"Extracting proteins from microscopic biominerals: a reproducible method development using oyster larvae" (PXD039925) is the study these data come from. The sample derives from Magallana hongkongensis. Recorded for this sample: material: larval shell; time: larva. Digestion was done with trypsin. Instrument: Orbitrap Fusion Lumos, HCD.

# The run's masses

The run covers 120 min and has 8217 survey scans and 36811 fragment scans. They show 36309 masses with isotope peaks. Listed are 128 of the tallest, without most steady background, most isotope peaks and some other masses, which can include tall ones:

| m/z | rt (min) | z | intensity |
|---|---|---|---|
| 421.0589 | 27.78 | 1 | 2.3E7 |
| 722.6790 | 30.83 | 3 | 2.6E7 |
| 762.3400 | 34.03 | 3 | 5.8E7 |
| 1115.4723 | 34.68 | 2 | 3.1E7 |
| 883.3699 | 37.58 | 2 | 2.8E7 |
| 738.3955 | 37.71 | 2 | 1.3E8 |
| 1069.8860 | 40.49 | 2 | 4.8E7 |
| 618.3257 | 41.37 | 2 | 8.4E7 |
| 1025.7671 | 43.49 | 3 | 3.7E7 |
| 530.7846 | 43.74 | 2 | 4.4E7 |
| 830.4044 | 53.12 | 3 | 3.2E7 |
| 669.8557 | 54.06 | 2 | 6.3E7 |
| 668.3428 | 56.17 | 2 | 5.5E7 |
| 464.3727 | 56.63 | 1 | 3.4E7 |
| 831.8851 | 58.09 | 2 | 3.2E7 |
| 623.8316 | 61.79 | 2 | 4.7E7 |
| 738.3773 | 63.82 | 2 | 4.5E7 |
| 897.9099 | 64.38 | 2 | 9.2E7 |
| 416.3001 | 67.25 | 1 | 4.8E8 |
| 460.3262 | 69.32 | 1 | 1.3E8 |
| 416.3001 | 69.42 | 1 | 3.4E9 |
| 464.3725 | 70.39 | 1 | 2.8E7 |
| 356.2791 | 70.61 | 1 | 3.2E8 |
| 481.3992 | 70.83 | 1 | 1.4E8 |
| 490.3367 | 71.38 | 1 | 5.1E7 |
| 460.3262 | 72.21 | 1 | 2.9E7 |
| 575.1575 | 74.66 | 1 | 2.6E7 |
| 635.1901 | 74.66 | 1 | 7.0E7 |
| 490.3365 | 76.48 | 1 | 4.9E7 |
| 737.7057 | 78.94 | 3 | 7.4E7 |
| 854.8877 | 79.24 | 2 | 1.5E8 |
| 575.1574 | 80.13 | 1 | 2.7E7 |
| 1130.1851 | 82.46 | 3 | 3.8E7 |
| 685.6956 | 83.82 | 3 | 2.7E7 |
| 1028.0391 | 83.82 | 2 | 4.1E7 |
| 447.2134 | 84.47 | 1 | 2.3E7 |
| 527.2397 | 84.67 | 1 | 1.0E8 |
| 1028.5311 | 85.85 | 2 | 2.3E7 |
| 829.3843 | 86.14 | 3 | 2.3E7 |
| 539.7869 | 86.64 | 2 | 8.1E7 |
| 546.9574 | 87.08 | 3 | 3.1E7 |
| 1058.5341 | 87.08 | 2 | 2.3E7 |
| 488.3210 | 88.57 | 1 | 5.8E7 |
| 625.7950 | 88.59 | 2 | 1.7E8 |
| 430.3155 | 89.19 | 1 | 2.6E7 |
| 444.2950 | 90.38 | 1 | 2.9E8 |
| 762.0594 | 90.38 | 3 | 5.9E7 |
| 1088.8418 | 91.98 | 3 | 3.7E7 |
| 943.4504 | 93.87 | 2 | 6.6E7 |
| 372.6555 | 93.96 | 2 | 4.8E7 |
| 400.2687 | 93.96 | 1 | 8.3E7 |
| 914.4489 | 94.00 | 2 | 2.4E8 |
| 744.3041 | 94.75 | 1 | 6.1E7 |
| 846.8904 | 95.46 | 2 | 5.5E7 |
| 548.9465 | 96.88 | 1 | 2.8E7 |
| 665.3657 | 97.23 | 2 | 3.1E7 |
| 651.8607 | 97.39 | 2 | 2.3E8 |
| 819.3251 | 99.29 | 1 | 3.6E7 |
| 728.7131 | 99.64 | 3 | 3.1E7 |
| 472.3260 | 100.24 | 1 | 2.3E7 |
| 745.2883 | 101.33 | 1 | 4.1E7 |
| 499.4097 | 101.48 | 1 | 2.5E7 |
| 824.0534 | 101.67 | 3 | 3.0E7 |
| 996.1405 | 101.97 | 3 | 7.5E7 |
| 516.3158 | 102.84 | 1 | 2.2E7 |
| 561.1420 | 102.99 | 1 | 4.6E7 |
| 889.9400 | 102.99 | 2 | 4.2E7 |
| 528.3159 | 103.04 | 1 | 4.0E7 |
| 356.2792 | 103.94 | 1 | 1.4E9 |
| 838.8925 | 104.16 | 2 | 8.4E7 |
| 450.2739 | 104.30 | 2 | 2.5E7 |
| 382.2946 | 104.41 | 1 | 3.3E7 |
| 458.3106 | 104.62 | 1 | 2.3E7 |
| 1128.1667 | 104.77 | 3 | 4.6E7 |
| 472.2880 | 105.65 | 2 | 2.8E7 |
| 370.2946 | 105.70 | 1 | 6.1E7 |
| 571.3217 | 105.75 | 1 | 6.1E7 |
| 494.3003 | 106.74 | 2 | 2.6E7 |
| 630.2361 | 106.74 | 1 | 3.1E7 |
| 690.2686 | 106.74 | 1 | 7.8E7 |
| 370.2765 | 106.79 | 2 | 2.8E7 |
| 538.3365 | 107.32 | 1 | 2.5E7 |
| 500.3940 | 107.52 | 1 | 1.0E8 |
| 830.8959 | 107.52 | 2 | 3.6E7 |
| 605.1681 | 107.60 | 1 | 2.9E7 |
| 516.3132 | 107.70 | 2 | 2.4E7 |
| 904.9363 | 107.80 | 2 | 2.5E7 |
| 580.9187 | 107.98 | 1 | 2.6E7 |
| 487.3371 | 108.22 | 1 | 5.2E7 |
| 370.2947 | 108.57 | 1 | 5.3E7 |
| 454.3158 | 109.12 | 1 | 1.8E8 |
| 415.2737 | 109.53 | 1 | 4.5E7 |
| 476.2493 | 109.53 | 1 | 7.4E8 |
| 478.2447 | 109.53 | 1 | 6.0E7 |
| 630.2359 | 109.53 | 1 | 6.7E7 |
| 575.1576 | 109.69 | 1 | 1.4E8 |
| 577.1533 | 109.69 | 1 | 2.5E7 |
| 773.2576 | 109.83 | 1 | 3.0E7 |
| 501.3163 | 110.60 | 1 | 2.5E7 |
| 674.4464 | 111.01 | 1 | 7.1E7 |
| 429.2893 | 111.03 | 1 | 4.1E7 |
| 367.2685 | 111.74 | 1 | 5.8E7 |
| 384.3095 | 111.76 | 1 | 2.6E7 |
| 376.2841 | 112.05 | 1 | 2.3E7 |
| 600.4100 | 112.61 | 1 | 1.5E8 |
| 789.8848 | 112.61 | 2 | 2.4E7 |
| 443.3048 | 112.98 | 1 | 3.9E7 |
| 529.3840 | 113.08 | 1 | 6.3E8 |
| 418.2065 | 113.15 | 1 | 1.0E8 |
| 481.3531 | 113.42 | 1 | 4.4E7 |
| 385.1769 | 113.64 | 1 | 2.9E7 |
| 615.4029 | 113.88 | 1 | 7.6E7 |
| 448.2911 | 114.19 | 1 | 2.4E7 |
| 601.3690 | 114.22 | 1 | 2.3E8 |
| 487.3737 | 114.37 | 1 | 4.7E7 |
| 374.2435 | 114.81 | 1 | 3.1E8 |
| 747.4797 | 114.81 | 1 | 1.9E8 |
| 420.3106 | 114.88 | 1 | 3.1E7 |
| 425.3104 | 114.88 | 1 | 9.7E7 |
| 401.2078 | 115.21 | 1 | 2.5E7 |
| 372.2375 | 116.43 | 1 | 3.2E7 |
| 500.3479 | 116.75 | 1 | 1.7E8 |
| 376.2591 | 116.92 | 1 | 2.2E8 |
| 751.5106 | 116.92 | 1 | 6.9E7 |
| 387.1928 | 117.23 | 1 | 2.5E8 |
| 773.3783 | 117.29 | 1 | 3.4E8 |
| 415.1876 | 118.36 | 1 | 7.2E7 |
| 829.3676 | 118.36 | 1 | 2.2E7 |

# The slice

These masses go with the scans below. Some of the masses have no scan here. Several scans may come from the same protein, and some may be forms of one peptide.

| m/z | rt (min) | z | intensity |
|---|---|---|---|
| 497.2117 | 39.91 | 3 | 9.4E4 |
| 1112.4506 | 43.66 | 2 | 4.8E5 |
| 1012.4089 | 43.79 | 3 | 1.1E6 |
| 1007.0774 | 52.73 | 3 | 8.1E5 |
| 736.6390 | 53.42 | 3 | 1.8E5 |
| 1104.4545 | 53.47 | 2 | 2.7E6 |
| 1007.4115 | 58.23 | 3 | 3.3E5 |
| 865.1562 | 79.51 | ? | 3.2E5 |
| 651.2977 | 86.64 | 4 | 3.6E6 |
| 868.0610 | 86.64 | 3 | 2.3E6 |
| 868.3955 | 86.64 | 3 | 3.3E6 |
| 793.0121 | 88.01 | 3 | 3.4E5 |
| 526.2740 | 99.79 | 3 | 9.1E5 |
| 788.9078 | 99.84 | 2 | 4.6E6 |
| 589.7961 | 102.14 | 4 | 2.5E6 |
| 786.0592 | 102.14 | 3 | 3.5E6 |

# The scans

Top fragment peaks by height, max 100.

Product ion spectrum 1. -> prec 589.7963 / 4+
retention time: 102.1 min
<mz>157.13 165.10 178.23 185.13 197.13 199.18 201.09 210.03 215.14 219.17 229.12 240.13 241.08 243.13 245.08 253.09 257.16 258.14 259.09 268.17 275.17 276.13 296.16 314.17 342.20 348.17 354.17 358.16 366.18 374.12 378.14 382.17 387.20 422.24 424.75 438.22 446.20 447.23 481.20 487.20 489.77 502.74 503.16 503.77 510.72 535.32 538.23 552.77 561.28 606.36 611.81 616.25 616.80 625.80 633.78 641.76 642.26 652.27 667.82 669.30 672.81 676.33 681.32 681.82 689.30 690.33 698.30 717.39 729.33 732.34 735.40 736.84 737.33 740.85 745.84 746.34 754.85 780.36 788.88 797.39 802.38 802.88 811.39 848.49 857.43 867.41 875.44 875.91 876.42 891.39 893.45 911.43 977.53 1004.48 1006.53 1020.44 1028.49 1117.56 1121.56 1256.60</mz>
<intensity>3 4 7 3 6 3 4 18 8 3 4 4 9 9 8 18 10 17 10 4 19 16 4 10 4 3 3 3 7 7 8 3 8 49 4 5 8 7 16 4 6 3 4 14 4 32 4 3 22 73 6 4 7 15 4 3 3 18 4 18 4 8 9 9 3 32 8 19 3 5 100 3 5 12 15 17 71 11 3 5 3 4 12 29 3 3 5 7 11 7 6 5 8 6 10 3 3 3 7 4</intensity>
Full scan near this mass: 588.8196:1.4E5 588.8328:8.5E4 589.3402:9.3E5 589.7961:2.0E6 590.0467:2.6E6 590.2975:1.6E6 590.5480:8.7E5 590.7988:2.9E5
Matches: {"HDLDGNKLLDEEEIEALFQK": "high, 99%"}
Protein: EF-hand domain-containing protein (A0A8W8N8A7, Magallana gigas)
Ion assignments:
m/z 157.13: internal AL-CO
m/z 185.13: internal AL
m/z 201.09: internal EA
m/z 215.14: internal EI-CO
m/z 229.12: internal DL
m/z 241.08: internal EE-H2O
m/z 243.13: internal EI
m/z 245.08: internal DE
m/z 253.09: b2
m/z 257.16: y2-H2O
m/z 258.14: y2-NH3
m/z 259.09: internal EE
m/z 268.17: y4²⁺
m/z 275.17: y2
m/z 276.13: internal FQ
m/z 296.16: internal IEA-H2O
m/z 314.17: internal IEA
m/z 342.20: internal LLD
m/z 348.17: b3-H2O
m/z 358.16: internal LDE
m/z 366.18: b3
m/z 374.12: internal DEE
m/z 382.17: b7-NH3²⁺
m/z 422.24: y3
m/z 424.75: y7²⁺
m/z 438.22: b8-H2O²⁺
m/z 447.23: b8²⁺
m/z 481.20: b4
m/z 487.20: internal LDEE
m/z 503.16: internal DEEE
m/z 503.77: b9²⁺
m/z 535.32: y4
m/z 538.23: b5
m/z 552.77: b10-NH3²⁺
m/z 561.28: b10²⁺
m/z 606.36: y5
m/z 616.80: b11-H2O²⁺
m/z 625.80: b11²⁺
m/z 652.27: b6
m/z 681.32: b12-H2O²⁺
m/z 681.82: b12-NH3²⁺
m/z 690.33: b12²⁺
m/z 717.39: y6-H2O
m/z 735.40: y6
m/z 745.84: b13-H2O²⁺
m/z 746.34: b13-H2O²⁺ isotope
m/z 754.85: b13²⁺
m/z 780.36: b7
m/z 802.38: b14-H2O²⁺
m/z 802.88: b14-H2O²⁺ isotope
m/z 811.39: b14²⁺
m/z 848.49: y7
m/z 875.44: b8-H2O
m/z 875.91: b15²⁺
m/z 876.42: b8-NH3
m/z 893.45: b8
m/z 911.43: b16²⁺
m/z 977.53: y8
m/z 1006.53: b9
m/z 1121.56: b10

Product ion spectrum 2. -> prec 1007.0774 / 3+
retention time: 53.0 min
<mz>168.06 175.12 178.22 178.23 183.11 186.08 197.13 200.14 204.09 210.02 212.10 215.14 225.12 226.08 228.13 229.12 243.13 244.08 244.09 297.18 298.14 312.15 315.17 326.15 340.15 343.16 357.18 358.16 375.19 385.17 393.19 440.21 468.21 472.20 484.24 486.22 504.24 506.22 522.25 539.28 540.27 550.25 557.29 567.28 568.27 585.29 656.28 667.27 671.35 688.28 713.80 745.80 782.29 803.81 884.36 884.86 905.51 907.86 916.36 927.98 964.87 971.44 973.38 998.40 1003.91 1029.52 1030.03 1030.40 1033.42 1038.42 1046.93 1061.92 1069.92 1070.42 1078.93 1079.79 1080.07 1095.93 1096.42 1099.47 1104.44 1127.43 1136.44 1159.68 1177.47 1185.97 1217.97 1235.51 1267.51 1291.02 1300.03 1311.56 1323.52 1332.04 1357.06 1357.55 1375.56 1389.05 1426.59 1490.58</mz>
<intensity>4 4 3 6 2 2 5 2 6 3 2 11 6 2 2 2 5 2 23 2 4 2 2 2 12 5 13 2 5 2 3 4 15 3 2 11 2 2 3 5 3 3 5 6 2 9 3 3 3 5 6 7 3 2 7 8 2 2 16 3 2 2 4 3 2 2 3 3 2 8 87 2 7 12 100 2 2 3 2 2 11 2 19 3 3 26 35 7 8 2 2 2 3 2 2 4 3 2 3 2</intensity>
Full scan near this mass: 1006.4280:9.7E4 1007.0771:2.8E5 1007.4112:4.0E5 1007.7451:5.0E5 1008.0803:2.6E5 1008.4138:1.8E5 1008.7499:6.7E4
Matches: {"ELDQVYDPNNPEDDM(+15.99)EERYEEMSR": "medium, 80%", "ELDQVYDPNNPEDDMEERYEEM(+15.99)SR": "very low, 20%"}
Localization is not certain.
Protein: EF-hand domain-containing protein (A0A8W8N8A7, Magallana gigas)
Ion assignments under the best match:
m/z 175.12: y1
m/z 200.14: internal QV-CO
m/z 212.10: internal PN
m/z 215.14: a2
m/z 225.12: b2-H2O
m/z 228.13: internal QV
m/z 229.12: internal LD
m/z 243.13: b2
m/z 244.09: internal DQ
m/z 326.15: internal PNN
m/z 340.15: b3-H2O
m/z 343.16: internal DQV
m/z 357.18: internal LDQ
m/z 358.16: b3
m/z 393.19: y3
m/z 468.21: b4-H2O
m/z 486.22: b4
m/z 506.22: internal DQVY
m/z 550.25: y8²⁺
m/z 557.29: a5
m/z 567.28: b5-H2O
m/z 585.29: b5
m/z 656.28: y10-CH4SO²⁺
m/z 667.27: internal PNNPED
m/z 688.28: y10²⁺
m/z 713.80: y11-CH4SO²⁺
m/z 745.80: y11²⁺
m/z 884.36: y14-CH4SO²⁺
m/z 884.86: y14-CH4SO²⁺ isotope
m/z 916.36: y14²⁺
m/z 964.87: y15-NH3²⁺
m/z 973.38: y15²⁺
m/z 998.40: y16-CH4SO²⁺
m/z 1030.40: y16²⁺
m/z 1046.93: y17-CH4SO²⁺
m/z 1069.92: y17-H2O²⁺
m/z 1070.42: y17-NH3²⁺
m/z 1078.93: y17²⁺
m/z 1104.44: y18-CH4SO²⁺
m/z 1127.43: y18-H2O²⁺
m/z 1136.44: y18²⁺
m/z 1185.97: y19-CH4SO²⁺
m/z 1217.97: y19²⁺
m/z 1235.51: y20-CH4SO²⁺
m/z 1267.51: y20²⁺
m/z 1311.56: y10-CH4SO
m/z 1357.06: y22-CH4SO²⁺
m/z 1357.55: y10-H2O
m/z 1375.56: y10
m/z 1389.05: y22²⁺
m/z 1426.59: y11-CH4SO
m/z 1490.58: y11

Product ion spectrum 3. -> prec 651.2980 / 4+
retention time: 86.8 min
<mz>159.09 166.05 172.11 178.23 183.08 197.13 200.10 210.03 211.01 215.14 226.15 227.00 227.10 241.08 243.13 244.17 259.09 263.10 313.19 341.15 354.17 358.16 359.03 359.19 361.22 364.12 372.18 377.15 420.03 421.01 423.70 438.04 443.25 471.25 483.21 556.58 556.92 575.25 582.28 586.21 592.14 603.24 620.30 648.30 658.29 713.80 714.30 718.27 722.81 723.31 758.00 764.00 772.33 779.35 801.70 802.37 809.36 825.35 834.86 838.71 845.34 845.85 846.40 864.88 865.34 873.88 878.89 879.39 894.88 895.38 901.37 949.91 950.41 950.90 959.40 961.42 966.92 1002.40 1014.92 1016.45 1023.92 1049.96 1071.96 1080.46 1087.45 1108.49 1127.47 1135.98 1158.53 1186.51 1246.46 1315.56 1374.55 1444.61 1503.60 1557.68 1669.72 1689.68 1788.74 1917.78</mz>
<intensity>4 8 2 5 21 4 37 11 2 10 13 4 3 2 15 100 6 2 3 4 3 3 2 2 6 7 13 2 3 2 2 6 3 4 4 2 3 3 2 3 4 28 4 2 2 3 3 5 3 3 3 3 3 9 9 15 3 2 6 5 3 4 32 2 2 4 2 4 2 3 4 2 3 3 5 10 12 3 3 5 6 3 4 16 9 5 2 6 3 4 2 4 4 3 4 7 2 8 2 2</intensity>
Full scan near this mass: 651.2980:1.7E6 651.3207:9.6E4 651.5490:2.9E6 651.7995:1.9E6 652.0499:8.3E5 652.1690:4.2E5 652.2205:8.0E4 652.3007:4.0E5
Matches: {"AQLEEVWEKEDHFDPENFDPK": "high, 99%"}
Protein: EF-hand domain-containing protein (A0A8W8N8A7, Magallana gigas)
Ion assignments:
m/z 159.09: imm W
m/z 172.11: a2
m/z 183.08: b2-NH3
m/z 200.10: b2
m/z 215.14: internal LE-CO
m/z 226.15: y2-H2O
m/z 227.10: internal PE
m/z 241.08: internal EE-H2O
m/z 243.13: internal LE
m/z 244.17: y2
m/z 259.09: internal EE
m/z 263.10: internal FD
m/z 313.19: b3
m/z 341.15: internal PEN
m/z 354.17: internal LEE-H2O
m/z 358.16: internal EEV
m/z 359.19: y3
m/z 372.18: internal LEE
m/z 377.15: internal NFD
m/z 423.70: y7²⁺
m/z 471.25: internal LEEV
m/z 603.24: internal PENFD
m/z 620.30: y5
m/z 764.00: y18³⁺
m/z 801.70: y19³⁺
m/z 809.36: y13²⁺
m/z 846.40: y7
m/z 864.88: y14-H2O²⁺
m/z 873.88: y14²⁺
m/z 878.89: b14²⁺
m/z 879.39: b14²⁺ isotope
m/z 961.42: y8
m/z 966.92: y15²⁺
m/z 1016.45: y16²⁺
m/z 1108.49: y9

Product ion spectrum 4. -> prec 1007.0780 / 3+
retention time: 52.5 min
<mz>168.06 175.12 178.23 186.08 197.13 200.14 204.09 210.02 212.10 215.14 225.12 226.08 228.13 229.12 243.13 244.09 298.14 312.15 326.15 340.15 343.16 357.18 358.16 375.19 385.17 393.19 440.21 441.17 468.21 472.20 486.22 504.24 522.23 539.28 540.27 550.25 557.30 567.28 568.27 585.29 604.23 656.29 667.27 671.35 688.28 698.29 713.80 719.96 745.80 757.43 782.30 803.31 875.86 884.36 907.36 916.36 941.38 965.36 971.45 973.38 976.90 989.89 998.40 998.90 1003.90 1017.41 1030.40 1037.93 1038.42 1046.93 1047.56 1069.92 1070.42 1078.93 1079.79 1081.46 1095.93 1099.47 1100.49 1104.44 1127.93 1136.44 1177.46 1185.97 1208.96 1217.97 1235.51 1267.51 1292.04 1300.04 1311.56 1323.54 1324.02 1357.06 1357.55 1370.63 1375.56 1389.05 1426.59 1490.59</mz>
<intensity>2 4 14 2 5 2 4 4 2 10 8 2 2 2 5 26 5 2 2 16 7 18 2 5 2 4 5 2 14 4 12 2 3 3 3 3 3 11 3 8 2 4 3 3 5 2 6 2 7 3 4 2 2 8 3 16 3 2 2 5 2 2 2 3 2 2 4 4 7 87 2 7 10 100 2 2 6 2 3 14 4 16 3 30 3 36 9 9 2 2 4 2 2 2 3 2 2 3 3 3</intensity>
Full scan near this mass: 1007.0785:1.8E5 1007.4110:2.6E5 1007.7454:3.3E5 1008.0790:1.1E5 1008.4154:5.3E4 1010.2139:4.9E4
Matches: {"ELDQVYDPNNPEDDM(+15.99)EERYEEMSR": "high, 99%"}
Protein: EF-hand domain-containing protein (A0A8W8N8A7, Magallana gigas)
Ion assignments:
m/z 175.12: y1
m/z 200.14: internal QV-CO
m/z 212.10: internal PN
m/z 215.14: a2
m/z 225.12: b2-H2O
m/z 228.13: internal QV
m/z 229.12: internal LD
m/z 243.13: b2
m/z 244.09: internal DQ
m/z 326.15: internal PNN
m/z 340.15: b3-H2O
m/z 343.16: internal DQV
m/z 357.18: internal LDQ
m/z 358.16: b3
m/z 393.19: y3
m/z 441.17: internal DPNN
m/z 468.21: b4-H2O
m/z 486.22: b4
m/z 522.23: y4
m/z 550.25: y8²⁺
m/z 557.30: a5
m/z 567.28: b5-H2O
m/z 585.29: b5
m/z 656.29: y10-CH4SO²⁺
m/z 667.27: internal PNNPED
m/z 688.28: y10²⁺
m/z 713.80: y11-CH4SO²⁺
m/z 745.80: y11²⁺
m/z 803.31: y12²⁺
m/z 884.36: y14-CH4SO²⁺
m/z 907.36: y14-H2O²⁺
m/z 916.36: y14²⁺
m/z 941.38: y15-CH4SO²⁺
m/z 973.38: y15²⁺
m/z 998.40: y16-CH4SO²⁺
m/z 998.90: y16-CH4SO²⁺ isotope
m/z 1030.40: y16²⁺
m/z 1046.93: y17-CH4SO²⁺
m/z 1069.92: y17-H2O²⁺
m/z 1070.42: y17-NH3²⁺
m/z 1078.93: y17²⁺
m/z 1104.44: y18-CH4SO²⁺
m/z 1127.93: y18-NH3²⁺
m/z 1136.44: y18²⁺
m/z 1185.97: y19-CH4SO²⁺
m/z 1208.96: y19-H2O²⁺
m/z 1217.97: y19²⁺
m/z 1235.51: y20-CH4SO²⁺
m/z 1267.51: y20²⁺
m/z 1311.56: y10-CH4SO
m/z 1357.06: y22-CH4SO²⁺
m/z 1357.55: y10-H2O
m/z 1375.56: y10
m/z 1389.05: y22²⁺
m/z 1426.59: y11-CH4SO
m/z 1490.59: y11

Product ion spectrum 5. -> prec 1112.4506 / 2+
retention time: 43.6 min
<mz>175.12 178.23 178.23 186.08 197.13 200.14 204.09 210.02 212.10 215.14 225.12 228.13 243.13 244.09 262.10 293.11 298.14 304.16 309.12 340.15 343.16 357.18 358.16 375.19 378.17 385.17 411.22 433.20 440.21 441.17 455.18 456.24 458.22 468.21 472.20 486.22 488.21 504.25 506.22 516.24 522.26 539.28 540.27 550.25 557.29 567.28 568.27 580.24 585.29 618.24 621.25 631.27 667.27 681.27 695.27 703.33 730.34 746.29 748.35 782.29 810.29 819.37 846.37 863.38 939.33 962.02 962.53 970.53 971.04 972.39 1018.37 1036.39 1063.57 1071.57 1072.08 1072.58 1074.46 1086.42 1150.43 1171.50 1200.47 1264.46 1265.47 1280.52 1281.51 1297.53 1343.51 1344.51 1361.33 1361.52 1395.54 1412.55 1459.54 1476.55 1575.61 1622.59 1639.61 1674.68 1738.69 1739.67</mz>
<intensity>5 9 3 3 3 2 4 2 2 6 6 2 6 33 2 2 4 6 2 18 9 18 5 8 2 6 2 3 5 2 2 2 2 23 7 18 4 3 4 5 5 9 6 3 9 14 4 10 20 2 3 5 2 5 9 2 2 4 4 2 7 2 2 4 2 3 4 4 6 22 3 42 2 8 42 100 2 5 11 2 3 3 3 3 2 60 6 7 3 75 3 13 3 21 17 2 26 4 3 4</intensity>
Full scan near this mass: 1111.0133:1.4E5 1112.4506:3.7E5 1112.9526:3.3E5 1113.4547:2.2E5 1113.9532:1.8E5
Against scan 4, this peptide measures about 795.33 Da lighter. The peaks in common include that scan's b2, b3, b4, b5 and y1. Moved by the same mass, divided by the ion's charge: scan 4's y10 to 580.24 (y4 here), y11 to 695.27 (y5 here), y17²⁺ to 681.27 (y11²⁺ here).
Matches: {"ELDQVYDPNNPEDDM(+15.99)EER": "high, 99%"}
Protein: EF-hand domain-containing protein (A0A8W8N8A7, Magallana gigas)
Ion assignments:
m/z 175.12: y1
m/z 200.14: internal QV-CO
m/z 212.10: internal PN
m/z 215.14: a2
m/z 225.12: b2-H2O
m/z 228.13: internal QV
m/z 243.13: b2
m/z 244.09: internal DQ
m/z 304.16: y2
m/z 340.15: b3-H2O
m/z 343.16: internal DQV
m/z 357.18: internal LDQ
m/z 358.16: b3
m/z 378.17: internal VYD
m/z 433.20: y3
m/z 441.17: internal DPNN
m/z 456.24: internal LDQV
m/z 458.22: a4
m/z 468.21: b4-H2O
m/z 486.22: b4
m/z 506.22: internal DQVY
m/z 516.24: y4-CH4SO
m/z 557.29: a5
m/z 567.28: b5-H2O
m/z 580.24: y4
m/z 585.29: b5
m/z 631.27: y5-CH4SO
m/z 667.27: internal PNNPED
m/z 681.27: y11²⁺
m/z 695.27: y5
m/z 730.34: b6-H2O
m/z 746.29: y6-CH4SO
m/z 748.35: b6
m/z 810.29: y6
m/z 863.38: b7
m/z 939.33: y7
m/z 972.39: y8-CH4SO
m/z 1018.37: y8-H2O
m/z 1036.39: y8
m/z 1074.46: b9
m/z 1086.42: y9-CH4SO
m/z 1150.43: y9
m/z 1171.50: b10-NH3
m/z 1200.47: y10-CH4SO
m/z 1264.46: y10
m/z 1265.47: y10 isotope
m/z 1297.53: y11-CH4SO
m/z 1343.51: y11-H2O
m/z 1344.51: y11-NH3
m/z 1361.52: y11
m/z 1412.55: y12-CH4SO
m/z 1459.54: y12-NH3
m/z 1476.55: y12
m/z 1575.61: y13-CH4SO
m/z 1622.59: y13-NH3
m/z 1639.61: y13
m/z 1674.68: y14-CH4SO
m/z 1738.69: y14

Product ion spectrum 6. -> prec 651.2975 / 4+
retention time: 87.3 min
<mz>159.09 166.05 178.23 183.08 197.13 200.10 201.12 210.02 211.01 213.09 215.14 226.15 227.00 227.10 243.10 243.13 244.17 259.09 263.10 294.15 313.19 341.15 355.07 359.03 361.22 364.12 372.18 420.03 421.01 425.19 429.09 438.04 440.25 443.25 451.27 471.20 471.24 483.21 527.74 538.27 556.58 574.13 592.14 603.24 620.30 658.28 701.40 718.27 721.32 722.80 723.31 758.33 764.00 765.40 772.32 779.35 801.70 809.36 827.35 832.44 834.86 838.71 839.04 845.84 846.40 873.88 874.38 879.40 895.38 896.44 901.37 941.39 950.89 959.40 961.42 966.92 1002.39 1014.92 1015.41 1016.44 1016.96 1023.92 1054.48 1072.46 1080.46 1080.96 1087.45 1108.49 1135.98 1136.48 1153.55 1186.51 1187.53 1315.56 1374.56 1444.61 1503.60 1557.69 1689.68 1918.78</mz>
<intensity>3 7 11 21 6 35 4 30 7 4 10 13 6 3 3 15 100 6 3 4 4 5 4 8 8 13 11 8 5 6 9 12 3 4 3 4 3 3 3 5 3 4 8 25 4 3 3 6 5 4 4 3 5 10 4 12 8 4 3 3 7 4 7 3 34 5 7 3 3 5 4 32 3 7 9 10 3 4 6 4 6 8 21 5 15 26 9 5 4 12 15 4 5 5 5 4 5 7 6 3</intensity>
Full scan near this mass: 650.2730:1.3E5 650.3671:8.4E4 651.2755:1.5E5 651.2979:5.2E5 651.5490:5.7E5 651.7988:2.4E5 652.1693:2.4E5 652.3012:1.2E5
The same precursor as scan 3 and at about the same time. Shared peaks include that scan's y7, y8, y9, y13²⁺, y14²⁺, y15²⁺, y18³⁺ and y19³⁺.
Matches: {"AQLEEVWEKEDHFDPENFDPK": "high, 99%"}
Protein: EF-hand domain-containing protein (A0A8W8N8A7, Magallana gigas)
Ion assignments:
m/z 159.09: imm W
m/z 183.08: b2-NH3
m/z 200.10: b2
m/z 226.15: y2-H2O
m/z 244.17: y2
m/z 313.19: b3
m/z 341.15: internal PEN
m/z 372.18: internal LEE
m/z 471.24: internal LEEV
m/z 603.24: internal PENFD
m/z 620.30: y5
m/z 764.00: y18³⁺
m/z 801.70: y19³⁺
m/z 809.36: y13²⁺
m/z 846.40: y7
m/z 873.88: y14²⁺
m/z 874.38: y14²⁺ isotope
m/z 961.42: y8
m/z 966.92: y15²⁺
m/z 1072.46: y17-NH3²⁺
m/z 1108.49: y9

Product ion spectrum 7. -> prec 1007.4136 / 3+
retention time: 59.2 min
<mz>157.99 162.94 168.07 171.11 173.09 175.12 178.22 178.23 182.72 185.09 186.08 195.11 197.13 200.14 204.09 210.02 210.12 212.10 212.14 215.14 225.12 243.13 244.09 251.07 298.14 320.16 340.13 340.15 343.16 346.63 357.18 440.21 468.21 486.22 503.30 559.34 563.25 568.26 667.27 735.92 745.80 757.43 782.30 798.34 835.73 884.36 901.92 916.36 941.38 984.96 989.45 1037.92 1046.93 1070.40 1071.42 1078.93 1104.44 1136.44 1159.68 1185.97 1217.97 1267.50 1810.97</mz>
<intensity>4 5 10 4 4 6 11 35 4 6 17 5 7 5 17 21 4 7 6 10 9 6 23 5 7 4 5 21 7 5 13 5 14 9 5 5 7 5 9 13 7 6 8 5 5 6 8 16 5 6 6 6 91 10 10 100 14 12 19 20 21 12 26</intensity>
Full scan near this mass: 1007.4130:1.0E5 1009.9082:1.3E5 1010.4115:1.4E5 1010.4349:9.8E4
Matches: {"ELDQVYDPNNPEDDMEERYEEM(+15.99)SR at M+1": "medium, 80%", "ELDQVYDPNNPEDDM(+15.99)EERYEEMSR at M+1": "very low, 10%"}
Localization is not certain.
Protein: EF-hand domain-containing protein (A0A8W8N8A7, Magallana gigas)
Ion assignments under the best match:
m/z 175.12: y1
m/z 215.14: a2
m/z 225.12: b2-H2O
m/z 243.13: b2
m/z 340.15: b3-H2O
m/z 343.16: internal DQV
m/z 357.18: internal LDQ
m/z 468.21: b4-H2O
m/z 486.22: b4
m/z 568.26: b5-NH3
m/z 667.27: y5
m/z 745.80: y11²⁺
m/z 884.36: y14-CH4SO²⁺
m/z 916.36: y14²⁺
m/z 1046.93: y17-CH4SO²⁺
m/z 1070.40: y17-NH3²⁺
m/z 1078.93: y17²⁺
m/z 1104.44: y18-CH4SO²⁺
m/z 1136.44: y18²⁺
m/z 1185.97: y19-CH4SO²⁺
m/z 1217.97: y19²⁺
m/z 1267.50: y20²⁺

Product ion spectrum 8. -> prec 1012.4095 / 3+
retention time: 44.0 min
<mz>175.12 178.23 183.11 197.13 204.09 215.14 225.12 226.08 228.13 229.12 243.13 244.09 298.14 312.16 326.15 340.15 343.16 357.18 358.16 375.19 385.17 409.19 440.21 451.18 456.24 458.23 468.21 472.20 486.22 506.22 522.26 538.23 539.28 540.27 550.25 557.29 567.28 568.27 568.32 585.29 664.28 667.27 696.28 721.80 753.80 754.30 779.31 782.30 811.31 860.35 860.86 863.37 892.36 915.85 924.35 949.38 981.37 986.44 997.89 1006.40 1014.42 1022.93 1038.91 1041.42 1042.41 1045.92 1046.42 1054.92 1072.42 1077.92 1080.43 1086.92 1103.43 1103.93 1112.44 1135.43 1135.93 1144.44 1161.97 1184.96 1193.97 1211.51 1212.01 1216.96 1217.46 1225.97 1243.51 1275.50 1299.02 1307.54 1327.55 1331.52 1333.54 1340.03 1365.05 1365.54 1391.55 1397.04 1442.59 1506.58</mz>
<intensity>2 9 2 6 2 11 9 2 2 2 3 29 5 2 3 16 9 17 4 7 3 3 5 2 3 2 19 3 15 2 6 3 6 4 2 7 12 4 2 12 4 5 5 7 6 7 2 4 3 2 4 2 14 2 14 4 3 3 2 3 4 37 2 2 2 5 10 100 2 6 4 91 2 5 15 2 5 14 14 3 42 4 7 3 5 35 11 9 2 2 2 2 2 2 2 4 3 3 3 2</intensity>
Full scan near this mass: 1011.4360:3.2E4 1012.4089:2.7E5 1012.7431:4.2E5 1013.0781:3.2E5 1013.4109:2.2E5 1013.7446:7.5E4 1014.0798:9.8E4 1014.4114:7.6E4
Relative to scan 4, the neutral mass is about 15.99 Da heavier. Shared peaks include that scan's b2, b3, b4, b5 and y1. Shifted by that mass, divided by the ion's charge: that scan's y3 to 409.19, y4 to 538.23, y10 to 1391.55, y10²⁺ to 696.28, y11 to 1506.58.
Matches: {"ELDQVYDPNNPEDDM(+15.99)EERYEEM(+15.99)SR": "high, 99%"}
Protein: EF-hand domain-containing protein (A0A8W8N8A7, Magallana gigas)
Ion assignments:
m/z 175.12: y1
m/z 215.14: a2
m/z 225.12: b2-H2O
m/z 228.13: internal QV
m/z 229.12: internal LD
m/z 243.13: b2
m/z 244.09: internal DQ
m/z 326.15: internal PNN
m/z 340.15: b3-H2O
m/z 343.16: internal DQV
m/z 357.18: internal LDQ
m/z 358.16: b3
m/z 409.19: y3
m/z 456.24: internal LDQV
m/z 458.23: a4
m/z 468.21: b4-H2O
m/z 486.22: b4
m/z 506.22: internal DQVY
m/z 538.23: y4
m/z 557.29: a5
m/z 567.28: b5-H2O
m/z 585.29: b5
m/z 664.28: y10-CH4SO²⁺
m/z 667.27: y5
m/z 696.28: y10²⁺
m/z 721.80: y11-CH4SO²⁺
m/z 753.80: y11²⁺
m/z 754.30: y11²⁺ isotope
m/z 779.31: y12-CH4SO²⁺
m/z 811.31: y12²⁺
m/z 863.37: b7
m/z 892.36: y14-CH4SO²⁺
m/z 924.35: y14²⁺
m/z 949.38: y15-CH4SO²⁺
m/z 981.37: y15²⁺
m/z 986.44: y7
m/z 1006.40: precursor-H2O³⁺
m/z 1054.92: y17-CH4SO²⁺
m/z 1077.92: y17-H2O²⁺
m/z 1086.92: y17²⁺
m/z 1112.44: y18-CH4SO²⁺
m/z 1135.43: y18-H2O²⁺
m/z 1135.93: y18-NH3²⁺
m/z 1144.44: y18²⁺
m/z 1193.97: y19-CH4SO²⁺
m/z 1216.96: y19-H2O²⁺
m/z 1217.46: y19-NH3²⁺
m/z 1225.97: y19²⁺
m/z 1243.51: y20-CH4SO²⁺
m/z 1275.50: y20²⁺
m/z 1327.55: y10-CH4SO
m/z 1365.05: y22-CH4SO²⁺
m/z 1365.54: y22-CH4SO²⁺ isotope
m/z 1391.55: y10
m/z 1397.04: y22²⁺
m/z 1442.59: y11-CH4SO
m/z 1506.58: y11

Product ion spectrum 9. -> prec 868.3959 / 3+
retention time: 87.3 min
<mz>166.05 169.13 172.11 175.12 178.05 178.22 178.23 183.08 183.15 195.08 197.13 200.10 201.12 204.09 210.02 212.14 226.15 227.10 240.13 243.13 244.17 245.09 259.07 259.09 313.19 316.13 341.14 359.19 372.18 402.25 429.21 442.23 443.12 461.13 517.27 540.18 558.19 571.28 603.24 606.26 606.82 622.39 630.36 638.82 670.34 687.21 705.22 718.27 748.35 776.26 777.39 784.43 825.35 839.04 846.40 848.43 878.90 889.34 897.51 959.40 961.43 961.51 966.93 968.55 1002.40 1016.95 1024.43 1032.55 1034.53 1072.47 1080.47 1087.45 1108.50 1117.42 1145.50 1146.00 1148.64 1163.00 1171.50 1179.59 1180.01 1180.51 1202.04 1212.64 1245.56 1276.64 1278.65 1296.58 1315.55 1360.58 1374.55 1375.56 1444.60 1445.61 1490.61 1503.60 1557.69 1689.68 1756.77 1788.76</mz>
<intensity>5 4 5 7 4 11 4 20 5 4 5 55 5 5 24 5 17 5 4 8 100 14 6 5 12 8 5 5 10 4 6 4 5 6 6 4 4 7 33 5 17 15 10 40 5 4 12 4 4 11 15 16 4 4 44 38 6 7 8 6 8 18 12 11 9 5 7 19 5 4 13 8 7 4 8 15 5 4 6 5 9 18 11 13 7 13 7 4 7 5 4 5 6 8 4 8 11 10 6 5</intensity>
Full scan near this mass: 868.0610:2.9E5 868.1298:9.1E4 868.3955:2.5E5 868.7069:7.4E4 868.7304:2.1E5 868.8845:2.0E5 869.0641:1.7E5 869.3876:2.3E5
Matches: {"AQLEEVWEKEDHFDPENFDPK at M+1": "high, 99%"}
Protein: EF-hand domain-containing protein (A0A8W8N8A7, Magallana gigas)
Ion assignments:
m/z 172.11: a2
m/z 183.08: b2-NH3
m/z 200.10: b2
m/z 226.15: y2-H2O
m/z 244.17: y2
m/z 313.19: b3
m/z 341.14: internal PEN
m/z 359.19: y3
m/z 372.18: internal LEE
m/z 442.23: b4
m/z 571.28: b5
m/z 603.24: internal PENFD
m/z 670.34: b6
m/z 846.40: y7
m/z 878.90: b14²⁺
m/z 961.43: y8
m/z 966.93: y15²⁺
m/z 1072.47: y17-NH3²⁺
m/z 1108.50: y9
m/z 1145.50: y18²⁺
m/z 1146.00: y18²⁺ isotope
m/z 1171.50: b19-NH3²⁺
m/z 1180.01: b19²⁺
m/z 1180.51: b19²⁺ isotope
m/z 1202.04: y19²⁺
m/z 1245.56: y10
m/z 1360.58: y11
m/z 1756.77: b14

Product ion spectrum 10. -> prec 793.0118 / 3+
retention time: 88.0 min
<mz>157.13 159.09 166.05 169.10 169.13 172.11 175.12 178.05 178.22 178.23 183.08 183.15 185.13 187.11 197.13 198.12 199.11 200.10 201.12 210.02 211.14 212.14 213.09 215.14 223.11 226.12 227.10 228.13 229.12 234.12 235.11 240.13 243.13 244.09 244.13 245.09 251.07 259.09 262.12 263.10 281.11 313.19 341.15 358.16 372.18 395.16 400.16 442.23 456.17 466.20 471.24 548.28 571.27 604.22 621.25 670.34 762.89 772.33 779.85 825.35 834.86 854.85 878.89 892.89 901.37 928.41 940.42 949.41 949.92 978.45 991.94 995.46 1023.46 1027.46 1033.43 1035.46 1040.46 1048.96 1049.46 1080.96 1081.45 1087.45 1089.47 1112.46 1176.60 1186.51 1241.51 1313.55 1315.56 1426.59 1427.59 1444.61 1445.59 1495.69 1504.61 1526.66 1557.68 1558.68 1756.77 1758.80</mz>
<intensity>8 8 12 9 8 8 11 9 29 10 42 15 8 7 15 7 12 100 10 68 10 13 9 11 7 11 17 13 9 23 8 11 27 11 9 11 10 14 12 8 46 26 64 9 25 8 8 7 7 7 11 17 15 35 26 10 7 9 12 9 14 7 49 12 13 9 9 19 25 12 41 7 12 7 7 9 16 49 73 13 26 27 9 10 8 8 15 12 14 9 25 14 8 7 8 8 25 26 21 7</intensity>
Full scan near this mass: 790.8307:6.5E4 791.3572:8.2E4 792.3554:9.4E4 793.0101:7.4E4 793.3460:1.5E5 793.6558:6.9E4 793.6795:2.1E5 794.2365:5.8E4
Against scan 6, the neutral mass is about 225.15 Da lighter. Shared peaks include that scan's b2 and b3. Moved by the same mass: that scan's y5 to 395.16 (y3 here), y7 to 621.25 (y5 here).
Matches: {"AQLEEVWEKEDHFDPENFD": "fairly high, 90%"}
Protein: EF-hand domain-containing protein (A0A8W8N8A7, Magallana gigas)
Ion assignments:
m/z 159.09: imm W
m/z 172.11: a2
m/z 183.08: b2-NH3
m/z 200.10: b2
m/z 263.10: y2-H2O
m/z 281.11: y2
m/z 313.19: b3
m/z 341.15: internal PEN
m/z 358.16: internal EEV
m/z 372.18: internal LEE
m/z 395.16: y3
m/z 400.16: internal DHF
m/z 442.23: b4
m/z 456.17: internal DPEN
m/z 471.24: internal LEEV
m/z 548.28: b9-H2O²⁺
m/z 571.27: b5
m/z 604.22: y5-NH3
m/z 621.25: y5
m/z 670.34: b6
m/z 878.89: b14²⁺
m/z 991.94: b16²⁺
m/z 1048.96: b17²⁺
m/z 1049.46: b17²⁺ isotope
m/z 1080.96: y17-NH3²⁺
m/z 1081.45: y17-NH3²⁺ isotope
m/z 1089.47: y17²⁺
m/z 1756.77: b14

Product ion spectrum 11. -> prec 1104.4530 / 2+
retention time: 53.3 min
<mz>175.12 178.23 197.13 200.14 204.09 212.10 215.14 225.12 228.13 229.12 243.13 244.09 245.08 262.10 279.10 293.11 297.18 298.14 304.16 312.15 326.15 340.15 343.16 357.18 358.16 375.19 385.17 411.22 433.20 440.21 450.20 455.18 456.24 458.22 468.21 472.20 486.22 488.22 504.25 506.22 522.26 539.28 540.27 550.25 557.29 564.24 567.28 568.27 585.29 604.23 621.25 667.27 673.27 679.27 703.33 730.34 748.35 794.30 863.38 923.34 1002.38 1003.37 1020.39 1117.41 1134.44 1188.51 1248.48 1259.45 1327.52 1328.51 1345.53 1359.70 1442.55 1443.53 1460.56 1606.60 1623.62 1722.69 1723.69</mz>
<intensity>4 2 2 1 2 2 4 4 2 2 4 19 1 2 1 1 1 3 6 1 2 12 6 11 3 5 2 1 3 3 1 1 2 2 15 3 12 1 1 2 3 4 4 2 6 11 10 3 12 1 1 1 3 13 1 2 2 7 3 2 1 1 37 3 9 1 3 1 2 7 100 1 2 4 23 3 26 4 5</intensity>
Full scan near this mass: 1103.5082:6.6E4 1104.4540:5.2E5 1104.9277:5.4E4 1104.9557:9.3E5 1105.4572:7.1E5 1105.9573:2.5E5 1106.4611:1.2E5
Against scan 5, the neutral mass is about 16.00 Da lighter. The peaks in common include scan 5's b3, b4, b5, b6, b7, y1, y2 and y3. Shifted by that mass: scan 5's y4 to 564.24, y5 to 679.27, y6 to 794.30, y7 to 923.34, y8 to 1020.39.
Matches: {"ELDQVYDPNNPEDDMEER": "high, 99%"}
Protein: EF-hand domain-containing protein (A0A8W8N8A7, Magallana gigas)
Ion assignments:
m/z 175.12: y1
m/z 200.14: internal QV-CO
m/z 212.10: internal PN
m/z 215.14: a2
m/z 225.12: b2-H2O
m/z 228.13: internal QV
m/z 229.12: internal LD
m/z 243.13: b2
m/z 244.09: internal DQ
m/z 245.08: internal ED
m/z 279.10: internal YD
m/z 304.16: y2
m/z 326.15: internal PNN
m/z 340.15: b3-H2O
m/z 343.16: internal DQV
m/z 357.18: internal LDQ
m/z 358.16: b3
m/z 433.20: y3
m/z 456.24: internal LDQV
m/z 458.22: a4
m/z 468.21: b4-H2O
m/z 486.22: b4
m/z 506.22: internal DQVY
m/z 557.29: a5
m/z 564.24: y4
m/z 567.28: b5-H2O
m/z 585.29: b5
m/z 667.27: internal PNNPED
m/z 673.27: y11²⁺
m/z 679.27: y5
m/z 730.34: b6-H2O
m/z 748.35: b6
m/z 794.30: y6
m/z 863.38: b7
m/z 923.34: y7
m/z 1002.38: y8-H2O
m/z 1003.37: y8-NH3
m/z 1020.39: y8
m/z 1117.41: y9-NH3
m/z 1134.44: y9
m/z 1188.51: b10
m/z 1248.48: y10
m/z 1327.52: y11-H2O
m/z 1328.51: y11-NH3
m/z 1345.53: y11
m/z 1442.55: y12-H2O
m/z 1443.53: y12-NH3
m/z 1460.56: y12
m/z 1606.60: y13-NH3
m/z 1623.62: y13
m/z 1722.69: y14
m/z 1723.69: y14 isotope

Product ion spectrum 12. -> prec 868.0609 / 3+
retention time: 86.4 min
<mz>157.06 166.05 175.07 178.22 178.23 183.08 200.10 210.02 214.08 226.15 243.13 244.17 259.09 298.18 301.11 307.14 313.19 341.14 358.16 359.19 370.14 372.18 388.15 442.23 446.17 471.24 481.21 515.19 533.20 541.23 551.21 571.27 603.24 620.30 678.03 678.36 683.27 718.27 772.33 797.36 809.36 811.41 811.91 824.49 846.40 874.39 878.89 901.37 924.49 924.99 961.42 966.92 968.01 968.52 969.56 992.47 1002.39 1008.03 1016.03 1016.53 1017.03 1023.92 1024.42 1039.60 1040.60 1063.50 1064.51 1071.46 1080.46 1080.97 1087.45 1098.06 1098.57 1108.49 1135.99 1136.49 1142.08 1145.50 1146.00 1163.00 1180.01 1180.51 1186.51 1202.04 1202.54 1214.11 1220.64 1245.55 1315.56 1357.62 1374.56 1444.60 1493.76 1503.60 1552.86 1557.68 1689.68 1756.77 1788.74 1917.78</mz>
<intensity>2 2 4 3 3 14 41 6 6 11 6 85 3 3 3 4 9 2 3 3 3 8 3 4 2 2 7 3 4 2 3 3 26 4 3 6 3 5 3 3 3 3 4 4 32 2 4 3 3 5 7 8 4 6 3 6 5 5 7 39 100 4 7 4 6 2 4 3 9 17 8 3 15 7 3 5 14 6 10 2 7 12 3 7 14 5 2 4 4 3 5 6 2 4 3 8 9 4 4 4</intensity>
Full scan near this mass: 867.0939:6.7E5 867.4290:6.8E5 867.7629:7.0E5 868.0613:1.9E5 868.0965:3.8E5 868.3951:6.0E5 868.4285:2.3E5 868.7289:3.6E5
The same neutral mass as scan 6, in a different charge state. Recurring here: that scan's b3, y2, y5, y7, y8, y9, y13²⁺ and y15²⁺.
Matches: {"AQLEEVWEKEDHFDPENFDPK": "high, 99%"}
Protein: EF-hand domain-containing protein (A0A8W8N8A7, Magallana gigas)
Ion assignments:
m/z 183.08: b2-NH3
m/z 200.10: b2
m/z 226.15: y2-H2O
m/z 244.17: y2
m/z 313.19: b3
m/z 341.14: internal PEN
m/z 358.16: internal EEV
m/z 359.19: y3
m/z 372.18: internal LEE
m/z 442.23: b4
m/z 471.24: internal LEEV
m/z 515.19: internal DHFD
m/z 571.27: b5
m/z 603.24: internal PENFD
m/z 620.30: y5
m/z 809.36: y13²⁺
m/z 846.40: y7
m/z 878.89: b14²⁺
m/z 961.42: y8
m/z 966.92: y15²⁺
m/z 1108.49: y9
m/z 1136.49: y18-H2O²⁺
m/z 1145.50: y18²⁺
m/z 1146.00: y18²⁺ isotope
m/z 1180.01: b19²⁺
m/z 1180.51: b19²⁺ isotope
m/z 1202.04: y19²⁺
m/z 1202.54: y19²⁺ isotope
m/z 1245.55: y10
m/z 1357.62: b11
m/z 1756.77: b14

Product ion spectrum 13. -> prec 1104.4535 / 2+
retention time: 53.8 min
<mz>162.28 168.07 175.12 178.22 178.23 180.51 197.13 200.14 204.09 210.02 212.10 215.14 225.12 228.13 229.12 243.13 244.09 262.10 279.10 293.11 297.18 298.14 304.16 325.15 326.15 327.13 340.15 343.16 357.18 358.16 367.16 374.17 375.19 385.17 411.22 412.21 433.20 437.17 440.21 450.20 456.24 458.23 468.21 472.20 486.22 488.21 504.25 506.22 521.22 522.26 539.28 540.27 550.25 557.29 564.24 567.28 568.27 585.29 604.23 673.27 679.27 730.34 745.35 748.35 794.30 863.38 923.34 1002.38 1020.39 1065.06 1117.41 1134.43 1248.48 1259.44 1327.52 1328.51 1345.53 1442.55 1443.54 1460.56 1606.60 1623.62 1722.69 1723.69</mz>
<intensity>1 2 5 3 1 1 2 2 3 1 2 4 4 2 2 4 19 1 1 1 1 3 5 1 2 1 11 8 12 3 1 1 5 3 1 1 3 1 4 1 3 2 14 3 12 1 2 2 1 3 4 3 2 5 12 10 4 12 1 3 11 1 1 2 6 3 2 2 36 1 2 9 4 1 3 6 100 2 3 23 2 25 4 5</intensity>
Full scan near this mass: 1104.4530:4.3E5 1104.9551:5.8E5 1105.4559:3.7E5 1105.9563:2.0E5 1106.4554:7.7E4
Same precursor as scan 11 and at about the same time. The peaks in common include that scan's y8, y9, y10, y11, y11²⁺, y12, y13 and y14.
Matches: {"ELDQVYDPNNPEDDMEER": "high, 99%"}
Protein: EF-hand domain-containing protein (A0A8W8N8A7, Magallana gigas)
Ion assignments:
m/z 175.12: y1
m/z 200.14: internal QV-CO
m/z 212.10: internal PN
m/z 215.14: a2
m/z 225.12: b2-H2O
m/z 228.13: internal QV
m/z 229.12: internal LD
m/z 243.13: b2
m/z 244.09: internal DQ
m/z 279.10: internal YD
m/z 304.16: y2
m/z 326.15: internal PNN
m/z 327.13: internal DPN
m/z 340.15: b3-H2O
m/z 343.16: internal DQV
m/z 357.18: internal LDQ
m/z 358.16: b3
m/z 433.20: y3
m/z 456.24: internal LDQV
m/z 458.23: a4
m/z 468.21: b4-H2O
m/z 486.22: b4
m/z 506.22: internal DQVY
m/z 557.29: a5
m/z 564.24: y4
m/z 567.28: b5-H2O
m/z 585.29: b5
m/z 673.27: y11²⁺
m/z 679.27: y5
m/z 730.34: b6-H2O
m/z 748.35: b6
m/z 794.30: y6
m/z 863.38: b7
m/z 923.34: y7
m/z 1002.38: y8-H2O
m/z 1020.39: y8
m/z 1117.41: y9-NH3
m/z 1134.43: y9
m/z 1248.48: y10
m/z 1327.52: y11-H2O
m/z 1328.51: y11-NH3
m/z 1345.53: y11
m/z 1442.55: y12-H2O
m/z 1443.54: y12-NH3
m/z 1460.56: y12
m/z 1606.60: y13-NH3
m/z 1623.62: y13
m/z 1722.69: y14
m/z 1723.69: y14 isotope

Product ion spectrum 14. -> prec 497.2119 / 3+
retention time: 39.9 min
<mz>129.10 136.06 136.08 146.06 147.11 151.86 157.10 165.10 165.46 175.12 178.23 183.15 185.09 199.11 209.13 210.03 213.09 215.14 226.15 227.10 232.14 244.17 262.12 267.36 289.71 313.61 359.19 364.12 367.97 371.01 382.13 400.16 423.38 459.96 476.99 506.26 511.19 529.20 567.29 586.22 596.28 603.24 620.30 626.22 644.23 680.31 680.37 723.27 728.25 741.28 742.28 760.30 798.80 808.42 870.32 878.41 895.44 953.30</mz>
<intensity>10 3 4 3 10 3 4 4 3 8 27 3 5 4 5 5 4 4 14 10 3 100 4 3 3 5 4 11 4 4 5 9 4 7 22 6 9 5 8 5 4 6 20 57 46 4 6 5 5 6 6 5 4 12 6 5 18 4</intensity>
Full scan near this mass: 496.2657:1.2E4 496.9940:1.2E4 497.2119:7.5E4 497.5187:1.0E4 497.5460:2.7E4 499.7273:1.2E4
Compared with scan 12, the neutral mass is about 1112.55 Da lighter. The peaks in common include scan 12's y2, y3 and y5. Shifted by that mass: scan 12's b14 to 644.23 (b5 here).
Matches: {"EDHFDPENFDPK": "high, 99%"}
Protein: EF-hand domain-containing protein (A0A8W8N8A7, Magallana gigas)
Ion assignments:
m/z 129.10: y1-H2O
m/z 147.11: y1
m/z 185.09: internal DP-CO
m/z 199.11: internal PE-CO
m/z 213.09: internal DP
m/z 226.15: y2-H2O
m/z 227.10: internal PE
m/z 244.17: y2
m/z 262.12: internal NF
m/z 313.61: b5-H2O²⁺
m/z 359.19: y3
m/z 364.12: b3-H2O
m/z 382.13: b3
m/z 400.16: internal DHF
m/z 506.26: y4
m/z 511.19: b4-H2O
m/z 529.20: b4
m/z 603.24: internal PENFD
m/z 620.30: y5
m/z 626.22: b5-H2O
m/z 644.23: b5
m/z 723.27: b6-H2O
m/z 741.28: b6
m/z 870.32: b7

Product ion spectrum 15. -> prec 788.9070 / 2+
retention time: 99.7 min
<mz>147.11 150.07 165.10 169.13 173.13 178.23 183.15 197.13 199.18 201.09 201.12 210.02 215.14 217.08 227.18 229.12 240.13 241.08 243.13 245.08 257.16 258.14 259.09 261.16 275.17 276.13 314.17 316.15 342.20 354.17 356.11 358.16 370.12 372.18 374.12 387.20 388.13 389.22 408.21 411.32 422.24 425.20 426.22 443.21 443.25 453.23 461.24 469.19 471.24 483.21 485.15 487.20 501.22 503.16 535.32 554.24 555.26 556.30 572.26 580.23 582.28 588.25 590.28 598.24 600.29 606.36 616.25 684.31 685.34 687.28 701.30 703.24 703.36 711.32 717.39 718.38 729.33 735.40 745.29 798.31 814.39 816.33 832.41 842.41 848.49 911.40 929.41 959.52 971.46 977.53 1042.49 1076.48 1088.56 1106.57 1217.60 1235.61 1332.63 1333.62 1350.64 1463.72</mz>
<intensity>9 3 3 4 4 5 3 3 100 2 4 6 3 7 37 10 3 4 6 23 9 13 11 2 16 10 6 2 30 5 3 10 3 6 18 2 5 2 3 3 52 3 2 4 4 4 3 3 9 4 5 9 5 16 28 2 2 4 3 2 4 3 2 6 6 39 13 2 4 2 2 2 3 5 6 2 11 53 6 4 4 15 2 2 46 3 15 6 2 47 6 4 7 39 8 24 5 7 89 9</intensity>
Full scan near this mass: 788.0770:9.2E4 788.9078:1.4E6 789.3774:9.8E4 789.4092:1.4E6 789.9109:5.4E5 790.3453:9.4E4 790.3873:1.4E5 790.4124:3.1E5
Relative to scan 1, this peptide measures about 779.36 Da lighter. Shared peaks include that scan's y2, y3, y4, y5, y6, y7 and y8. Moved by the same mass: scan 1's b9 to 227.18 (b2 here), b10 to 342.20 (b3 here).
Matches: {"LLDEEEIEALFQK": "high, 99%"}
Protein: EF-hand domain-containing protein (A0A8W8N8A7, Magallana gigas)
Ion assignments:
m/z 147.11: y1
m/z 199.18: a2
m/z 201.09: internal EA
m/z 201.12: internal LD-CO
m/z 215.14: internal EI-CO
m/z 217.08: internal DE-CO
m/z 227.18: b2
m/z 229.12: internal LD
m/z 241.08: internal EE-H2O
m/z 243.13: internal EI
m/z 245.08: internal DE
m/z 257.16: y2-H2O
m/z 258.14: y2-NH3
m/z 259.09: internal EE
m/z 261.16: internal LF
m/z 275.17: y2
m/z 276.13: internal FQ
m/z 314.17: internal IEA
m/z 342.20: b3
m/z 354.17: internal EEI-H2O
m/z 356.11: internal DEE-H2O
m/z 358.16: internal LDE
m/z 370.12: internal EEE-H2O
m/z 372.18: internal EEI
m/z 374.12: internal DEE
m/z 388.13: internal EEE
m/z 389.22: internal LFQ
m/z 422.24: y3
m/z 443.21: internal EIEA
m/z 443.25: a4
m/z 453.23: b4-H2O
m/z 461.24: internal EALF
m/z 471.24: b4
m/z 487.20: internal LDEE
m/z 501.22: internal EEEI
m/z 503.16: internal DEEE
m/z 535.32: y4
m/z 582.28: b5-H2O
m/z 600.29: b5
m/z 606.36: y5
m/z 711.32: b6-H2O
m/z 717.39: y6-H2O
m/z 729.33: b6
m/z 735.40: y6
m/z 842.41: b7
m/z 848.49: y7
m/z 959.52: y8-H2O
m/z 971.46: b8
m/z 977.53: y8
m/z 1042.49: b9
m/z 1088.56: y9-H2O
m/z 1106.57: y9
m/z 1217.60: y10-H2O
m/z 1235.61: y10
m/z 1332.63: y11-H2O
m/z 1333.62: y11-NH3
m/z 1350.64: y11
m/z 1463.72: y12

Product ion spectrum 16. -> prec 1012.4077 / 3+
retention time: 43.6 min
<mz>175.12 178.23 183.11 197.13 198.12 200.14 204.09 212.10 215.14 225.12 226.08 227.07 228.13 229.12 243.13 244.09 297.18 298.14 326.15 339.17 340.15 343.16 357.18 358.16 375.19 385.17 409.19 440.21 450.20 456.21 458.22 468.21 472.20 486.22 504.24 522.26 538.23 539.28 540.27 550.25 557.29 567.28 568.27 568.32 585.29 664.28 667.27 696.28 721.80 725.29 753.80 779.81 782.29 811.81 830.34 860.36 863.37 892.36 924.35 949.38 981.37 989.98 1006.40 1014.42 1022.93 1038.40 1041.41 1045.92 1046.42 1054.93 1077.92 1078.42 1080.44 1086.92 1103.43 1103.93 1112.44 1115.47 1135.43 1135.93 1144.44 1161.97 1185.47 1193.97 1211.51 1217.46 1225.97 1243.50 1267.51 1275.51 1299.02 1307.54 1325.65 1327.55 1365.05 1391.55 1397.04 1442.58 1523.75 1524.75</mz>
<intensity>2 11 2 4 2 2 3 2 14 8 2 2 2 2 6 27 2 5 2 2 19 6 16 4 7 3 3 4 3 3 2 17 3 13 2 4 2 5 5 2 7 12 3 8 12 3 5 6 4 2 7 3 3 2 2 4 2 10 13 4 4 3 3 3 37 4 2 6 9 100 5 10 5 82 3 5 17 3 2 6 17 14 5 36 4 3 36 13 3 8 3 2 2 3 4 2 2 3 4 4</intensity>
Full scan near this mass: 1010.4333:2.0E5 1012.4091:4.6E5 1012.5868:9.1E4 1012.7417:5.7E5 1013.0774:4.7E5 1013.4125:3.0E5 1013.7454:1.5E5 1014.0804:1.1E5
Same precursor as scan 8 and at about the same time. Shared peaks include scan 8's y11²⁺, y14²⁺, y15²⁺, y17²⁺, y18²⁺, y19²⁺, y20²⁺ and y22²⁺.
Matches: {"ELDQVYDPNNPEDDM(+15.99)EERYEEM(+15.99)SR": "high, 99%"}
Protein: EF-hand domain-containing protein (A0A8W8N8A7, Magallana gigas)
Ion assignments:
m/z 175.12: y1
m/z 200.14: internal QV-CO
m/z 212.10: internal PN
m/z 215.14: a2
m/z 225.12: b2-H2O
m/z 228.13: internal QV
m/z 229.12: internal LD
m/z 243.13: b2
m/z 244.09: internal DQ
m/z 326.15: internal PNN
m/z 340.15: b3-H2O
m/z 343.16: internal DQV
m/z 357.18: internal LDQ
m/z 358.16: b3
m/z 409.19: y3
m/z 458.22: a4
m/z 468.21: b4-H2O
m/z 486.22: b4
m/z 538.23: y4
m/z 557.29: a5
m/z 567.28: b5-H2O
m/z 585.29: b5
m/z 664.28: y10-CH4SO²⁺
m/z 667.27: y5
m/z 696.28: y10²⁺
m/z 721.80: y11-CH4SO²⁺
m/z 753.80: y11²⁺
m/z 830.34: y6
m/z 863.37: b7
m/z 892.36: y14-CH4SO²⁺
m/z 924.35: y14²⁺
m/z 949.38: y15-CH4SO²⁺
m/z 981.37: y15²⁺
m/z 1006.40: precursor-H2O³⁺
m/z 1038.40: y16²⁺
m/z 1054.93: y17-CH4SO²⁺
m/z 1077.92: y17-H2O²⁺
m/z 1078.42: y17-NH3²⁺
m/z 1086.92: y17²⁺
m/z 1112.44: y18-CH4SO²⁺
m/z 1115.47: y8
m/z 1135.43: y18-H2O²⁺
m/z 1135.93: y18-NH3²⁺
m/z 1144.44: y18²⁺
m/z 1193.97: y19-CH4SO²⁺
m/z 1217.46: y19-NH3²⁺
m/z 1225.97: y19²⁺
m/z 1243.50: y20-CH4SO²⁺
m/z 1275.51: y20²⁺
m/z 1327.55: y10-CH4SO
m/z 1365.05: y22-CH4SO²⁺
m/z 1391.55: y10
m/z 1397.04: y22²⁺
m/z 1442.58: y11-CH4SO

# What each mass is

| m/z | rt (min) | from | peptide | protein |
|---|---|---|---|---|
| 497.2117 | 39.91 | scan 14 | EDHFDPENFDPK | EF-hand domain-containing protein (A0A8W8N8A7) |
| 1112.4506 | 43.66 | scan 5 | ELDQVYDPNNPEDDM(+15.99)EER | EF-hand domain-containing protein (A0A8W8N8A7) |
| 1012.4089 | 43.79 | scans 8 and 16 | ELDQVYDPNNPEDDM(+15.99)EERYEEM(+15.99)SR | EF-hand domain-containing protein (A0A8W8N8A7) |
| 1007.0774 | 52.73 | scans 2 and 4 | ELDQVYDPNNPEDDM(+15.99)EERYEEMSR | EF-hand domain-containing protein (A0A8W8N8A7) |
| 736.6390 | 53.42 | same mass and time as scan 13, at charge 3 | ELDQVYDPNNPEDDMEER | EF-hand domain-containing protein (A0A8W8N8A7) |
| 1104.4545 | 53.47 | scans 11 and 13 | ELDQVYDPNNPEDDMEER | EF-hand domain-containing protein (A0A8W8N8A7) |
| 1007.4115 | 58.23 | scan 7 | ELDQVYDPNNPEDDMEERYEEM(+15.99)SR at M+1 (site uncertain) | EF-hand domain-containing protein (A0A8W8N8A7) |
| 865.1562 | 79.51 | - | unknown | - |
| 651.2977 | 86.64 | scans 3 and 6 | AQLEEVWEKEDHFDPENFDPK | EF-hand domain-containing protein (A0A8W8N8A7) |
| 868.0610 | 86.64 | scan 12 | AQLEEVWEKEDHFDPENFDPK | EF-hand domain-containing protein (A0A8W8N8A7) |
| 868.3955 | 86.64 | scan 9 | AQLEEVWEKEDHFDPENFDPK at M+1 | EF-hand domain-containing protein (A0A8W8N8A7) |
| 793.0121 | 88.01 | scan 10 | AQLEEVWEKEDHFDPENFD | EF-hand domain-containing protein (A0A8W8N8A7) |
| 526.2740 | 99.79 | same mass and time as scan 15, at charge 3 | LLDEEEIEALFQK | EF-hand domain-containing protein (A0A8W8N8A7) |
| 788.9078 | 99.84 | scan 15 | LLDEEEIEALFQK | EF-hand domain-containing protein (A0A8W8N8A7) |
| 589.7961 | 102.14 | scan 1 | HDLDGNKLLDEEEIEALFQK | EF-hand domain-containing protein (A0A8W8N8A7) |
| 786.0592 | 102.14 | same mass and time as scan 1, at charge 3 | HDLDGNKLLDEEEIEALFQK | EF-hand domain-containing protein (A0A8W8N8A7) |

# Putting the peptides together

- Scans 1, 2, 3, 4, 5, 6, 7, 8, 9, 10, 11, 12, 13, 14, 15 and 16: 7 peptides of EF-hand domain-containing protein (A0A8W8N8A7, Magallana gigas). These scans cover residues 213-233 and 239-282 of its 575 residues.